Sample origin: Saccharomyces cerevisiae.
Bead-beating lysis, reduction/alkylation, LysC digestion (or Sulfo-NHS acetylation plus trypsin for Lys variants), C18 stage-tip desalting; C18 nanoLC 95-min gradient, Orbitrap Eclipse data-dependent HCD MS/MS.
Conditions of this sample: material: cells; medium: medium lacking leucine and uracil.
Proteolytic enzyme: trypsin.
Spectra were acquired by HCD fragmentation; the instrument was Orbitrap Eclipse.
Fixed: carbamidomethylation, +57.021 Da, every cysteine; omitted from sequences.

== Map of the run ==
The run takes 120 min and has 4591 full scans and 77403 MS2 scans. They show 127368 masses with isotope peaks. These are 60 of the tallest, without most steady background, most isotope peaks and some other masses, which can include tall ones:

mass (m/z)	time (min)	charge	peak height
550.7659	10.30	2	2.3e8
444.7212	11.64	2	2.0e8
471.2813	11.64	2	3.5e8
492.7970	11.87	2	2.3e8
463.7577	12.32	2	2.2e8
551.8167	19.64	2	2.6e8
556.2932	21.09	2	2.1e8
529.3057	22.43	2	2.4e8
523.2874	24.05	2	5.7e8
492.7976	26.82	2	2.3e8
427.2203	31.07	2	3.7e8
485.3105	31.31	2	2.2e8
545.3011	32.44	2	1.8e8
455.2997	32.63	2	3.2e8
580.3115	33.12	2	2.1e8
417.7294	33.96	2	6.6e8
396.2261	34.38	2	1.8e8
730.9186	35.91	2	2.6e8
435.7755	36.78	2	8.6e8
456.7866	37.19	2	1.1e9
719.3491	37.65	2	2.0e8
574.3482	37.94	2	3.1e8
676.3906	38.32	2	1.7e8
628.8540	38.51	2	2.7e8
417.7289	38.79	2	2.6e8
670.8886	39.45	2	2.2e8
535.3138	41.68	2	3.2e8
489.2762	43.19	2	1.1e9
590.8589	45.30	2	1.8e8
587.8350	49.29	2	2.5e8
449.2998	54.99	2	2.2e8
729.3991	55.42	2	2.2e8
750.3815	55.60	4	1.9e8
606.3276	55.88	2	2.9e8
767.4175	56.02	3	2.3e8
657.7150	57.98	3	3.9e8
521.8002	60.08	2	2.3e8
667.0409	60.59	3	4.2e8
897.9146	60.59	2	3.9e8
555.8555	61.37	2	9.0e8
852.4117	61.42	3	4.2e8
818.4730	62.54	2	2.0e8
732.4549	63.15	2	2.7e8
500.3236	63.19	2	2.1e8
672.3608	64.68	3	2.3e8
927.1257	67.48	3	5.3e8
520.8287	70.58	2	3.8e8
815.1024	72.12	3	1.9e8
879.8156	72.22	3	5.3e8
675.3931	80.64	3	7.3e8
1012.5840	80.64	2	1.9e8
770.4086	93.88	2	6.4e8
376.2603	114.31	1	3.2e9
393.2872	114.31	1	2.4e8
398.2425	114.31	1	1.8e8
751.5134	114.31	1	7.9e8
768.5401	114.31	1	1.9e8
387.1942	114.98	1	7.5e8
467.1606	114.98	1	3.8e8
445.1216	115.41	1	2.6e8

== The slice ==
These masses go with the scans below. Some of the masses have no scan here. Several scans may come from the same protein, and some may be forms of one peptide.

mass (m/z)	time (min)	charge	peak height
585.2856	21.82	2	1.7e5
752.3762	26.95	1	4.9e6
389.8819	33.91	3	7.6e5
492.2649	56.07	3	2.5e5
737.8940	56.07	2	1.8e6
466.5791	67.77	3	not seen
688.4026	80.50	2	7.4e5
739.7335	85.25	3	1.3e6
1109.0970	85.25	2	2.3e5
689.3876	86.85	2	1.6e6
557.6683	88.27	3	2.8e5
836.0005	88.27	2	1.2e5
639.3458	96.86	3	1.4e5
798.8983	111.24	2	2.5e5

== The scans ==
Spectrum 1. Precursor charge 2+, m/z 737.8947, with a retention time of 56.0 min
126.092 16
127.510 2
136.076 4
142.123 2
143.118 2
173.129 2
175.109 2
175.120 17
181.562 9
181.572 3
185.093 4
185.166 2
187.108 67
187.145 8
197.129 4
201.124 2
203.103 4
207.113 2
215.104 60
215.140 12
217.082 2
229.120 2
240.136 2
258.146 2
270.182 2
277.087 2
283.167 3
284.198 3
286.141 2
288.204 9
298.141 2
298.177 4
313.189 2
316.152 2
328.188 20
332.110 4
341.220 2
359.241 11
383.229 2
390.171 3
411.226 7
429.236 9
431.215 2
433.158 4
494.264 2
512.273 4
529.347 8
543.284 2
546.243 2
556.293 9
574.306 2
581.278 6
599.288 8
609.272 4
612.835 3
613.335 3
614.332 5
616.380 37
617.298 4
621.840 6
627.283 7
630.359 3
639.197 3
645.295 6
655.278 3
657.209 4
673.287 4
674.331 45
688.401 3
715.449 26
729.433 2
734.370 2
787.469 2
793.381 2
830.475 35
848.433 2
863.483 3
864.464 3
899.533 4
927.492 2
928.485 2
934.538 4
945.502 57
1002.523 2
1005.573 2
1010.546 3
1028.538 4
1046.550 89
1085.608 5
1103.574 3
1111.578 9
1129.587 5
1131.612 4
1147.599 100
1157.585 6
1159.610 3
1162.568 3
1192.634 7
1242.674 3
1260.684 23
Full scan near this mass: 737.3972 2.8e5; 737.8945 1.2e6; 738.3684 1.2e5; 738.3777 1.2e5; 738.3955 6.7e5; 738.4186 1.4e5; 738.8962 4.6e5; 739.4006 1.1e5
Peptide call: DVLTTDDVSK(ac)ALR
ID confidence: 99%
From: SAGA complex/transcription factor TFIID complex subunit TAF6 (TAF6, P53040)
Fragment matches:
y1: 175.120
y2: 288.204
y3: 359.241
y4: 529.347
y5: 616.380
y6: 715.449
y7: 830.475
y8: 945.502
y9: 1046.550
y10: 1147.599
y10^2+: 574.306
y11: 1260.684
b2: 215.104
b3: 328.188
b4: 429.236
y8-H2O: 927.492
y8-NH3: 928.485
y9-H2O: 1028.538
y10-H2O: 1129.587
y11-H2O: 1242.674
y11-H2O^2+: 621.840
b4-H2O: 411.226
b5-H2O: 512.273
a2: 187.108
internal TT-CO: 175.109
internal TT-H2O: 185.093
internal LT-CO: 187.145
internal LT-H2O: 197.129
internal TT: 203.103
internal LT: 215.140
internal TD: 217.082
internal SK(ac)-H2O: 240.136
internal SK(ac): 258.146
internal TDD: 332.110
internal LTTD: 431.215
internal TTDD: 433.158
imm K(ac)-NH3: 126.092
imm K(ac): 143.118

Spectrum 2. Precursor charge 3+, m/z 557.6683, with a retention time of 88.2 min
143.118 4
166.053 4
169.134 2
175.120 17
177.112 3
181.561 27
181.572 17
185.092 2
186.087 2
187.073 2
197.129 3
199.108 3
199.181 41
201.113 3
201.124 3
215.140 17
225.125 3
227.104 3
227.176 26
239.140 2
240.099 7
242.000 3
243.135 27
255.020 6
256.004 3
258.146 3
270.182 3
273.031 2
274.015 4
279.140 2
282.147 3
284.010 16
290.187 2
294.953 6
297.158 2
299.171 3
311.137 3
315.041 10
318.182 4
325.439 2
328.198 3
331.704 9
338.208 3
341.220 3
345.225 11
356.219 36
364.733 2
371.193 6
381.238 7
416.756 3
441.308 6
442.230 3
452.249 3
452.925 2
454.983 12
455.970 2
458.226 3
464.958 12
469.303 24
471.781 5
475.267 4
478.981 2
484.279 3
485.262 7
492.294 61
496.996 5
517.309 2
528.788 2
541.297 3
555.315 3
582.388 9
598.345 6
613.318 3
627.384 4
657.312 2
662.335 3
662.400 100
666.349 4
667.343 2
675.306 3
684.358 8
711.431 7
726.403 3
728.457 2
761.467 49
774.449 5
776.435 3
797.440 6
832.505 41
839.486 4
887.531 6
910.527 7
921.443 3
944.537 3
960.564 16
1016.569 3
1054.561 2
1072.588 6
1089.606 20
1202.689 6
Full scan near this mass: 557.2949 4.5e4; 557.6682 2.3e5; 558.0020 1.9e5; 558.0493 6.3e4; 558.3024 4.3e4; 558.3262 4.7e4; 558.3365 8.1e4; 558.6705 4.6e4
Peptide call: ILEIIEQAVK(ac)FK(ac)R
ID confidence: 90%
From: SAGA complex/transcription factor TFIID complex subunit TAF6 (TAF6, P53040)
Fragment matches:
y1: 175.120
y2: 345.225
y3: 492.294
y4: 662.400
y4^2+: 331.704
y5: 761.467
y5^2+: 381.238
y6: 832.505
y6^2+: 416.756
y7: 960.564
y8: 1089.606
y9: 1202.689
b2: 227.176
b3: 356.219
b4: 469.303
b5: 582.388
b6: 711.431
b7: 839.486
b8: 910.527
y2-NH3: 328.198
y3-NH3: 475.267
y8-NH3: 1072.588
b3-H2O: 338.208
a2: 199.181
a4: 441.308
internal LE-CO: 215.140
internal LE-H2O: 225.125
internal LE: 243.135
internal VK(ac): 270.182
internal K(ac)F-CO: 290.187
internal QAV: 299.171
internal K(ac)F: 318.182
internal AVK(ac): 341.220
internal IEQ: 371.193
internal IEQA: 442.230
internal IIEQ: 484.279
internal EIIE: 485.262
imm K(ac): 143.118

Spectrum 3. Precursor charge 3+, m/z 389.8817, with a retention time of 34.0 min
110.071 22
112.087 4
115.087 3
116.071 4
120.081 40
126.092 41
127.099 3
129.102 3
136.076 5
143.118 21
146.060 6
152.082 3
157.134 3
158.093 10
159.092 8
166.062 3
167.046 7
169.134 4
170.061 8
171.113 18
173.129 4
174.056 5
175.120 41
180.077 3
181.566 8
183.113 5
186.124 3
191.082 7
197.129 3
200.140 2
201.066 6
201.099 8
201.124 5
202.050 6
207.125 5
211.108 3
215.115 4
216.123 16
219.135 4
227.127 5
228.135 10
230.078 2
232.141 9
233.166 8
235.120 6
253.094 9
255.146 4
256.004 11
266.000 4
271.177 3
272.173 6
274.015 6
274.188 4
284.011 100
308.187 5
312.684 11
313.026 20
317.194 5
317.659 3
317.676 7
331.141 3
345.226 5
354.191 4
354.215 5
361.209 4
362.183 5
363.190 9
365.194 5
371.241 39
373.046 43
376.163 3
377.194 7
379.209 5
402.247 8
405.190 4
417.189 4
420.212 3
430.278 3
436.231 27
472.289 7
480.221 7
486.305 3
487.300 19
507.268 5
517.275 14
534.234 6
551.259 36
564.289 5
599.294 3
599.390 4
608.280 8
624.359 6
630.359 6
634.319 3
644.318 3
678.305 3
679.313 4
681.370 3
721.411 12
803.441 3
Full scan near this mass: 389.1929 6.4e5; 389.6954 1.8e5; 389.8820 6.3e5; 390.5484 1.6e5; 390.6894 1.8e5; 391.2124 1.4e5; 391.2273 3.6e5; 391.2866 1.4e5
Peptide call: NLHDFK(ac)PVR
ID confidence: 99%
From: Serine/threonine-protein kinase YPK3 (YPK3, P38070)
Fragment matches:
y1: 175.120
y2: 274.188
y3: 371.241
y3^2+: 186.124
y4^2+: 271.177
y6: 803.441
b2: 228.135
b3: 365.194
b4: 480.221
y1-NH3: 158.093
y3-NH3: 354.215
b2-NH3: 211.108
a2: 200.140
imm H: 110.071
imm R-NH3: 112.087
imm F: 120.081
imm K(ac)-NH3: 126.092
imm K(ac): 143.118

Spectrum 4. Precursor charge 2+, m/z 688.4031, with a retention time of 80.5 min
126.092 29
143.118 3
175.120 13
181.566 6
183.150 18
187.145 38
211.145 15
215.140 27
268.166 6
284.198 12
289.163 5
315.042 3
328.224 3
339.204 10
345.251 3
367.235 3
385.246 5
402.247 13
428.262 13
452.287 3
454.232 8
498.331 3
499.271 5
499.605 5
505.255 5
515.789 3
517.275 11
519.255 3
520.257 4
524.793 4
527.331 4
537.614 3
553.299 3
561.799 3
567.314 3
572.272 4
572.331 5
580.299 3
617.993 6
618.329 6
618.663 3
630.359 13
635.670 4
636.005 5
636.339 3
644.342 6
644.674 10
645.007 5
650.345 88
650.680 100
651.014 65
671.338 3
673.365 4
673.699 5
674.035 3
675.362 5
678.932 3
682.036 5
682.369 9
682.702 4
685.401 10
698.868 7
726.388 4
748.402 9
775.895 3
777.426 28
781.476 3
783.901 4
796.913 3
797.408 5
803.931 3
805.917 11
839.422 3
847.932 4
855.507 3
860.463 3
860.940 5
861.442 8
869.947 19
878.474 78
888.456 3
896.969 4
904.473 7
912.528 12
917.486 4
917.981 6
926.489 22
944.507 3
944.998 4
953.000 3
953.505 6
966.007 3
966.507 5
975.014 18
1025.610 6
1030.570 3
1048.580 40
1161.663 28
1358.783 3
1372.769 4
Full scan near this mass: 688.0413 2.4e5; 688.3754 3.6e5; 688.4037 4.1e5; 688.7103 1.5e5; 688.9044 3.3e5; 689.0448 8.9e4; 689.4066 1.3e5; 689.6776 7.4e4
Peptide call: TLLK(ac)TFLDINR
ID confidence: 99%
From: SAGA complex/transcription factor TFIID complex subunit TAF6 (TAF6, P53040)
Fragment matches:
y1: 175.120
y2: 289.163
y3: 402.247
y4: 517.275
y5: 630.359
y6: 777.426
y7: 878.474
y8: 1048.580
y8^2+: 524.793
y9: 1161.663
b2: 215.140
b3: 328.224
b4: 498.331
y7-H2O: 860.463
y7-NH3: 861.442
y8-H2O: 1030.570
y8-H2O^2+: 515.789
y9-H2O^2+: 572.331
a2: 187.145
internal LK(ac)T-H2O: 367.235
internal LK(ac)T: 385.246
imm K(ac)-NH3: 126.092
imm K(ac): 143.118

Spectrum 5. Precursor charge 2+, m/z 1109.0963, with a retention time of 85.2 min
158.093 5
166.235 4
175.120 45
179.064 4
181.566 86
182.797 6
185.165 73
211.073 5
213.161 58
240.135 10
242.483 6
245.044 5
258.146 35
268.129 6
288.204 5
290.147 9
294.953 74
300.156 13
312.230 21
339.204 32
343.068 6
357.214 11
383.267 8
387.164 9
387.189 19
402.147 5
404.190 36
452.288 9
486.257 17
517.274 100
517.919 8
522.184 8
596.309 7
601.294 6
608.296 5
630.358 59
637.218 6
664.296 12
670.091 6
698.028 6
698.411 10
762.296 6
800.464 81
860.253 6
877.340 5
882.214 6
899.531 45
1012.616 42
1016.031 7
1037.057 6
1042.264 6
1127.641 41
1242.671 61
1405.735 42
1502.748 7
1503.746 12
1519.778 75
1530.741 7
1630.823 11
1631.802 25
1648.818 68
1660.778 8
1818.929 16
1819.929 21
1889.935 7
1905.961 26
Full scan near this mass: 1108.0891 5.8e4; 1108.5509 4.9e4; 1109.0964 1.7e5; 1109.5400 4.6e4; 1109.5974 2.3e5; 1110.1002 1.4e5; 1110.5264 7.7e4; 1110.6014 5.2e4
Peptide call: VIVSK(ac)ENYDDLVK(ac)ILNDR
ID confidence: 90%
From: Putative aldehyde dehydrogenase-like protein YHR039C (MSC7, P38694)
Fragment matches:
y1: 175.120
y2: 290.147
y3: 404.190
y4: 517.274
y5: 630.358
y6: 800.464
y7: 899.531
y8: 1012.616
y9: 1127.641
y10: 1242.671
y11: 1405.735
y12: 1519.778
y13: 1648.818
y14: 1818.929
y15: 1905.961
b2: 213.161
b3: 312.230
b6: 698.411
y1-NH3: 158.093
y3-NH3: 387.164
y12-NH3: 1502.748
y13-H2O: 1630.823
y13-NH3: 1631.802
a2: 185.165
internal SK(ac)-H2O: 240.135
internal SK(ac): 258.146
internal K(ac)E: 300.156
internal VSK(ac)-H2O: 339.204
internal VSK(ac): 357.214
internal LVK(ac): 383.267
internal SK(ac)E: 387.189
internal VSK(ac)E: 486.257
internal ENYD: 522.184
y12-NH3 iso1: 1503.746
y14 iso1: 1819.929

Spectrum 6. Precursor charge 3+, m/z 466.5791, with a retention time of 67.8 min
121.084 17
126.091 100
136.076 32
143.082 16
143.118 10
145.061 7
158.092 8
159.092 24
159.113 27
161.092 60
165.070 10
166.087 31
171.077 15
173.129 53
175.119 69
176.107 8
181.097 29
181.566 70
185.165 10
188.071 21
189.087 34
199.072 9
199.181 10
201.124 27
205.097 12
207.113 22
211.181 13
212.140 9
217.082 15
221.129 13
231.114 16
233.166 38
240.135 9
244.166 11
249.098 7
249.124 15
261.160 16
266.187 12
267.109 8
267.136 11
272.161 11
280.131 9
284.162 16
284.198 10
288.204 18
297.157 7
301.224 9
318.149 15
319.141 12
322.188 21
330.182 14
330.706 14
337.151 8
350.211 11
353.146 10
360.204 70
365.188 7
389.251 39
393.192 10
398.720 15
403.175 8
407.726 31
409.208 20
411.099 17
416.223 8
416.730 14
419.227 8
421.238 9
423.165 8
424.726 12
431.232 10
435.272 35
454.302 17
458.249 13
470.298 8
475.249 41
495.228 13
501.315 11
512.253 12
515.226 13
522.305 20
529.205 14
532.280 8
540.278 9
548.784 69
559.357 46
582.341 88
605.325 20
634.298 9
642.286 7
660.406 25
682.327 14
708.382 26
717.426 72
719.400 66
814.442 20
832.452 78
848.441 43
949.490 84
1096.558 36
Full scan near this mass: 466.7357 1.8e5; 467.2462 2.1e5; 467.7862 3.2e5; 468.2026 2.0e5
Peptide call: TSLFTEHFIFR
ID confidence: 99%
From: Serine/threonine-protein kinase YPK3 (YPK3, P38070)
Fragment matches:
y1: 175.119
y2: 322.188
y3: 435.272
y4: 582.341
y5: 719.400
y5^2+: 360.204
y6: 848.441
y6^2+: 424.726
y7: 949.490
y7^2+: 475.249
y8: 1096.558
y8^2+: 548.784
y9^2+: 605.325
b2: 189.087
y1-NH3: 158.092
b2-H2O: 171.077
b3-H2O: 284.162
b4-H2O: 431.232
b5-H2O: 532.280
a2: 161.092
internal FTEH: 515.226

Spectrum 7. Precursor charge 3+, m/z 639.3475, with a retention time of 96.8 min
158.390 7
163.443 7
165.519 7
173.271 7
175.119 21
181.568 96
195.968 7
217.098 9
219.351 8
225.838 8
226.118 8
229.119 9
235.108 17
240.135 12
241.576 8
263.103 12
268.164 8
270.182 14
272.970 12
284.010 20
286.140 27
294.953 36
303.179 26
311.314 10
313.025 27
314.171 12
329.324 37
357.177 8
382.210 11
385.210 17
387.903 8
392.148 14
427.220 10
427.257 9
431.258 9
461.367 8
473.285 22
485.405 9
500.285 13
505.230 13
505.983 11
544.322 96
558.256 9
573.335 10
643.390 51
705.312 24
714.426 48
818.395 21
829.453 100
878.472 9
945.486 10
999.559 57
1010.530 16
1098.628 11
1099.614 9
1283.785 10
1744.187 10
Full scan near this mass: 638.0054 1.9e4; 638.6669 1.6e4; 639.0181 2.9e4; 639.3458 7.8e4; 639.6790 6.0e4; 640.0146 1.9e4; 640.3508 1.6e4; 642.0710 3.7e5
Peptide call: FDELEALVK(ac)DAVAK(ac)GAR
ID confidence: 90%
From: Putative aldehyde dehydrogenase-like protein YHR039C (MSC7, P38694)
Fragment matches:
y1: 175.119
y3: 303.179
y4: 473.285
y5: 544.322
y6: 643.390
y7: 714.426
y8: 829.453
y9: 999.559
y9^2+: 500.285
y10: 1098.628
b2: 263.103
b3: 392.148
b4: 505.230
b6: 705.312
b7: 818.395
a2: 235.108
internal VK(ac): 270.182
internal K(ac)D: 286.140
internal LEA: 314.171
internal K(ac)DA: 357.177
internal VK(ac)D: 385.210
internal LEAL: 427.257

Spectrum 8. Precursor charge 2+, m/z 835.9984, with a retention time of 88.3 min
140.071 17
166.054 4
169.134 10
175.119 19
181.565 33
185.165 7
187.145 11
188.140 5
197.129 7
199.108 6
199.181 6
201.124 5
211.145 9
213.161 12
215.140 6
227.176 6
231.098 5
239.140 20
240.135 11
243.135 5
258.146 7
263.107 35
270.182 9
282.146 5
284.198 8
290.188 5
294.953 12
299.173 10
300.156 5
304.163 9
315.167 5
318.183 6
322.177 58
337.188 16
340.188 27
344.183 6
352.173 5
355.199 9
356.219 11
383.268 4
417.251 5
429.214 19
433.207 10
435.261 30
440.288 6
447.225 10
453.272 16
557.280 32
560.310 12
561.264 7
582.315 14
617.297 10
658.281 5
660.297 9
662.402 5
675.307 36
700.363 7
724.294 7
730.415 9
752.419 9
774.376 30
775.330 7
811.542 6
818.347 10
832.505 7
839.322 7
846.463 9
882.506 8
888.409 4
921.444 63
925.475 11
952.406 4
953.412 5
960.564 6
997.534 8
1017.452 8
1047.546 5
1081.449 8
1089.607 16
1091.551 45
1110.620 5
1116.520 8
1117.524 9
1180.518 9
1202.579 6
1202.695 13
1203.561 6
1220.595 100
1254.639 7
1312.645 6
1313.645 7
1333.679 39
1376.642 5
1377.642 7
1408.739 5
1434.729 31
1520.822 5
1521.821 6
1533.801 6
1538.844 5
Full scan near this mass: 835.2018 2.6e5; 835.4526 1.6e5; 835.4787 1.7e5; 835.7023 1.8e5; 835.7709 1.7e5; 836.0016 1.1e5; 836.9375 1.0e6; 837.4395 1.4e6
Peptide call: ILEIIEQAVK(ac)FK(ac)R
ID confidence: 40%
From: SAGA complex/transcription factor TFIID complex subunit TAF6 (TAF6, P53040), if the peptide is right
Fragment matches:
y1: 175.119
y4: 662.402
y6: 832.505
y7: 960.564
y8: 1089.607
y9: 1202.695
b2: 227.176
b3: 356.219
a2: 199.181

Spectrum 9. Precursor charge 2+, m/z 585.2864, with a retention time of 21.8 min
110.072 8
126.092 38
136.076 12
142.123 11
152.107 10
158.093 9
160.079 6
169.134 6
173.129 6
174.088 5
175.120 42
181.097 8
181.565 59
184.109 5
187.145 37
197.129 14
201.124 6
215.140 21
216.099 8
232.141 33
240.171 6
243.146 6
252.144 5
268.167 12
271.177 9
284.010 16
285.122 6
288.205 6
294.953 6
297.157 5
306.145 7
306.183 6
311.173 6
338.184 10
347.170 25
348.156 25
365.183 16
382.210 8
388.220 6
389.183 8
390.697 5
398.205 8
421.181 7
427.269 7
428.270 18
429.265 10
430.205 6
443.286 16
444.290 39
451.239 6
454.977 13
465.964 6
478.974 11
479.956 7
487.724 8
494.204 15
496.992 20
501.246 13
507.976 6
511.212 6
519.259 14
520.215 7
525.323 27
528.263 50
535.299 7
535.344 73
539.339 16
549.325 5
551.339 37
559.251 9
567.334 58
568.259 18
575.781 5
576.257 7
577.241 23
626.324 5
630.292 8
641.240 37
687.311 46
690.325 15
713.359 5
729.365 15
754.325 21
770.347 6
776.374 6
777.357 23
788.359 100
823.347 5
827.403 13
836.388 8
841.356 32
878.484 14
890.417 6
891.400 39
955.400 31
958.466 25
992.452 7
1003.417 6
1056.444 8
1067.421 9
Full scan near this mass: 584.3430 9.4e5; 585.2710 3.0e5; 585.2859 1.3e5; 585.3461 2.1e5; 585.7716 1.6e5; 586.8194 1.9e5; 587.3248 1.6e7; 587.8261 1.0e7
Peptide call: NPK(ac)TGEYYR
ID confidence: 99%
From: Glycine--tRNA ligase 2 (GRS2, Q06817)
Fragment matches:
y1: 175.120
y2: 338.184
y3: 501.246
y4: 630.292
y5: 687.311
y6: 788.359
y7: 958.466
y8^2+: 528.263
b3: 382.210
y1-NH3: 158.093
y6-H2O: 770.347
y8-H2O^2+: 519.259
b3-NH3: 365.183
a2: 184.109
imm K(ac)-NH3: 126.092
imm Y: 136.076

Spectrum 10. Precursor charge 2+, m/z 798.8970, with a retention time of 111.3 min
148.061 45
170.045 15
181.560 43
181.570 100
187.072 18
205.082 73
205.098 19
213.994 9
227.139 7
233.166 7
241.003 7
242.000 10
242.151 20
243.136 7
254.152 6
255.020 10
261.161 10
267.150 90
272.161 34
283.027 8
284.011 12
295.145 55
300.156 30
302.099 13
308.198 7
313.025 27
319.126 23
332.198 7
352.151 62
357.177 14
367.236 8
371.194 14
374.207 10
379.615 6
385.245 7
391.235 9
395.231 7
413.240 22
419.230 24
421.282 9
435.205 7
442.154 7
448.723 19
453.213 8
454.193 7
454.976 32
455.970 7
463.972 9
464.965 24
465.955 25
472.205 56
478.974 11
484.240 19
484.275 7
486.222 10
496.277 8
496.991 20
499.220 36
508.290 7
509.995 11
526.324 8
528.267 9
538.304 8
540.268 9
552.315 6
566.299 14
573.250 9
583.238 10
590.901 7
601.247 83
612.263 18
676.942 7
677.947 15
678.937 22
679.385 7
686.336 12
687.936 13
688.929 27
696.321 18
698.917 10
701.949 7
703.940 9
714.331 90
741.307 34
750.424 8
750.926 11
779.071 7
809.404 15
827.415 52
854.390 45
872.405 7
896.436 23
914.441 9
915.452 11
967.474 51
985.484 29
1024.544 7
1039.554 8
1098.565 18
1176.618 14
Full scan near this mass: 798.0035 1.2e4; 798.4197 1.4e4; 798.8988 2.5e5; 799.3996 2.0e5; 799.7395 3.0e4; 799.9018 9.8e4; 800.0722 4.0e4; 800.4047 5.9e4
Peptide call: DDAK(ac)ELISAIFFGE
ID confidence: 99%
From: SAGA complex/transcription factor TFIID complex subunit TAF6 (TAF6, P53040)
Fragment matches:
y1: 148.061
y2: 205.082
y3: 352.151
y4: 499.220
b3: 302.099
b4: 472.205
b5: 601.247
b6: 714.331
b7: 827.415
b8: 914.441
b9: 985.484
b10: 1098.565
y2-H2O: 187.072
b4-H2O: 454.193
b5-H2O: 583.238
b6-H2O: 696.321
b7-H2O: 809.404
b8-H2O: 896.436
b8-H2O^2+: 448.723
b9-H2O: 967.474
b9-H2O^2+: 484.240
a5: 573.250
a6: 686.336
internal ISA-H2O: 254.152
internal ISA: 272.161
internal AIF: 332.198
internal DAK(ac): 357.177
internal AK(ac)E: 371.194
internal LISA: 385.245
internal K(ac)EL-H2O: 395.231
internal K(ac)EL: 413.240
internal SAIF: 419.230
internal AK(ac)EL: 484.275
internal DAK(ac)E: 486.222
internal K(ac)ELI: 526.324
b8 iso1: 915.452

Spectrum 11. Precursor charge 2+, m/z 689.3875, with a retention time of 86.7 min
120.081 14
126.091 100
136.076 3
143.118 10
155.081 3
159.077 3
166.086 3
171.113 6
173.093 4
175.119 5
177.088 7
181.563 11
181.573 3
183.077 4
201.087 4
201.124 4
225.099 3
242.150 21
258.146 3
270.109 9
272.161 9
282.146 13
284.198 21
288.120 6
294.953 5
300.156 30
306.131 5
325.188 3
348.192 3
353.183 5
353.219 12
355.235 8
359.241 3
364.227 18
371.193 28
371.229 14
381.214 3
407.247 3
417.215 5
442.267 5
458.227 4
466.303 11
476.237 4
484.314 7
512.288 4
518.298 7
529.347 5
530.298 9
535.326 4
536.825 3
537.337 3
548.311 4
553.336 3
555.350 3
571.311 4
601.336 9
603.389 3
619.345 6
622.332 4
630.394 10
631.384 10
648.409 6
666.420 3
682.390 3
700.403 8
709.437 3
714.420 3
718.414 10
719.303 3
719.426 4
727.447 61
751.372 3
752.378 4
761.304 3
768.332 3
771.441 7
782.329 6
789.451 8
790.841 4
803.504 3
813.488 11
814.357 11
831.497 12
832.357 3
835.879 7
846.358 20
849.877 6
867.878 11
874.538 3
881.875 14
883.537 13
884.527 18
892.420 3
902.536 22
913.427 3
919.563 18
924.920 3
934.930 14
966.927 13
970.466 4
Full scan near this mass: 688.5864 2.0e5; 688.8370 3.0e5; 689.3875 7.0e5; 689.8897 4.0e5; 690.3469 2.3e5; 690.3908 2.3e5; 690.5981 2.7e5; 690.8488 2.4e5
Peptide call: IK(ac)SLFSLAK(ac)EAS
ID confidence: 90%
From: Putative aldehyde dehydrogenase-like protein YHR039C (MSC7, P38694)
Fragment matches:
y2: 177.088
y3: 306.131
y4: 476.237
b2: 284.198
b3: 371.229
b4: 484.314
b5: 631.384
b6: 718.414
b7: 831.497
b8: 902.536
b9^2+: 536.825
y2-H2O: 159.077
y3-H2O: 288.120
y4-H2O: 458.227
b3-H2O: 353.219
b4-H2O: 466.303
b6-H2O: 700.403
b7-H2O: 813.488
b7-H2O^2+: 407.247
b8-H2O: 884.527
a5: 603.389
a7: 803.504
a8: 874.538
internal SLA: 272.161
internal SLF: 348.192
internal AK(ac)E-H2O: 353.183
internal LAK(ac): 355.235
internal AK(ac)E: 371.193
internal SLAK(ac): 442.267
internal K(ac)SLF: 518.298
imm F: 120.081
imm K(ac)-NH3: 126.091
imm K(ac): 143.118

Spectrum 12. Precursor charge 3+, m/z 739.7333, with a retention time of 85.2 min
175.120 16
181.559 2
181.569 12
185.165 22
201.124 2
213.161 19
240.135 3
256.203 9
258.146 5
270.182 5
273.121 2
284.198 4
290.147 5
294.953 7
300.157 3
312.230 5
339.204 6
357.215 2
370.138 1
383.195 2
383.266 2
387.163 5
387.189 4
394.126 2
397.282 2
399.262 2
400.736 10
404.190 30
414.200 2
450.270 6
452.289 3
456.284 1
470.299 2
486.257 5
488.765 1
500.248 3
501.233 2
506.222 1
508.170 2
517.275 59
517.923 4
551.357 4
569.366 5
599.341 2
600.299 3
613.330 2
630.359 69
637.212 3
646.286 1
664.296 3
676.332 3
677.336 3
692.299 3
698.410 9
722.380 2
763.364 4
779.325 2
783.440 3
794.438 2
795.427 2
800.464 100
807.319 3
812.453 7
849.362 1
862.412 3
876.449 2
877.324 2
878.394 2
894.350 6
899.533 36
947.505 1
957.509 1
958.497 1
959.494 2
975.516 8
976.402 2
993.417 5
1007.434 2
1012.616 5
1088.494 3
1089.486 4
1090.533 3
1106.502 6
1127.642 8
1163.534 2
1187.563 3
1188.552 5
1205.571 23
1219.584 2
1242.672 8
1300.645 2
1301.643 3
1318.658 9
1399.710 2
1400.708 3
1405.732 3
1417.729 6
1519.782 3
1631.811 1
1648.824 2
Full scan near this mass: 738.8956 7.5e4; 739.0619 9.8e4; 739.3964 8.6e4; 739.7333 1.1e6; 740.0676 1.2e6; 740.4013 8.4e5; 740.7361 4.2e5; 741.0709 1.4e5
Same neutral mass as scan 5, in a different charge state and at about the same time. Shared peaks include scan 5's y6, y7, y8, y9, y10, y11, y12 and y13.
Peptide call: VIVSK(ac)ENYDDLVK(ac)ILNDR
ID confidence: 90%
From: Putative aldehyde dehydrogenase-like protein YHR039C (MSC7, P38694)
Fragment matches:
y1: 175.120
y2: 290.147
y3: 404.190
y4: 517.275
y5: 630.359
y6: 800.464
y6^2+: 400.736
y7: 899.533
y7^2+: 450.270
y8: 1012.616
y9: 1127.642
y10: 1242.672
y11: 1405.732
y12: 1519.782
y13: 1648.824
b2: 213.161
b3: 312.230
b4: 399.262
b5: 569.366
b6: 698.410
b7: 812.453
b8: 975.516
b10: 1205.571
b11: 1318.658
b12: 1417.729
y2-NH3: 273.121
y3-NH3: 387.163
y4-NH3: 500.248
y5-NH3: 613.330
y6-NH3: 783.440
b5-H2O: 551.357
b7-H2O: 794.438
b7-NH3: 795.427
b8-H2O: 957.509
b8-NH3: 958.497
b10-H2O: 1187.563
b10-NH3: 1188.552
b11-H2O: 1300.645
b12-H2O: 1399.710
b12-NH3: 1400.708
a2: 185.165
internal SK(ac)-H2O: 240.135
internal K(ac)I-CO: 256.203
internal SK(ac): 258.146
internal VK(ac): 270.182
internal K(ac)I: 284.198
internal K(ac)E: 300.157
internal VSK(ac)-H2O: 339.204
internal VSK(ac): 357.215
internal LVK(ac): 383.266
internal SK(ac)E: 387.189
internal YDD: 394.126
internal K(ac)IL: 397.282
internal K(ac)EN: 414.200
internal IVSK(ac): 470.299
internal VSK(ac)E: 486.257
internal SK(ac)EN: 501.233
internal NYDD: 508.170
b8-NH3 iso1: 959.494
b11-H2O iso1: 1301.643

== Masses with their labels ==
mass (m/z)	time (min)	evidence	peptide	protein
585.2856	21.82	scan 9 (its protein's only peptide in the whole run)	NPK(ac)TGEYYR	GRS2 (rests on one peptide)
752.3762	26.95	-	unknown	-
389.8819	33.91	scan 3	NLHDFK(ac)PVR	YPK3
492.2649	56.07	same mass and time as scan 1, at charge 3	DVLTTDDVSK(ac)ALR	TAF6
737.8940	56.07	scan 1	DVLTTDDVSK(ac)ALR	TAF6
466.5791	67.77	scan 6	TSLFTEHFIFR	YPK3
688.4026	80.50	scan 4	TLLK(ac)TFLDINR	TAF6
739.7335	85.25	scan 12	VIVSK(ac)ENYDDLVK(ac)ILNDR	MSC7
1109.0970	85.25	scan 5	VIVSK(ac)ENYDDLVK(ac)ILNDR	MSC7
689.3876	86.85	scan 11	IK(ac)SLFSLAK(ac)EAS	MSC7
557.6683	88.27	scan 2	ILEIIEQAVK(ac)FK(ac)R	TAF6
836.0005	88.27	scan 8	ILEIIEQAVK(ac)FK(ac)R (only a guess)	TAF6, if the peptide is right
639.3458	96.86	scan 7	FDELEALVK(ac)DAVAK(ac)GAR	MSC7
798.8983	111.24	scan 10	DDAK(ac)ELISAIFFGE	TAF6

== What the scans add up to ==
- Scans 1, 2, 4 and 10: 4 peptides of SAGA complex/transcription factor TFIID complex subunit TAF6 (TAF6, P53040). These scans cover residues 45-57, 62-74, 375-385 and 503-516 of its 516 residues. Scan 8 may belong here too.
- Scans 3 and 6: 2 peptides of Serine/threonine-protein kinase YPK3 (YPK3, P38070). These scans cover residues 124-132 and 435-445 of its 525 residues.
- Scans 5, 7, 11 and 12: 3 peptides of Putative aldehyde dehydrogenase-like protein YHR039C (MSC7, P38694). These scans cover residues 395-412, 441-457 and 633-644 of its 644 residues.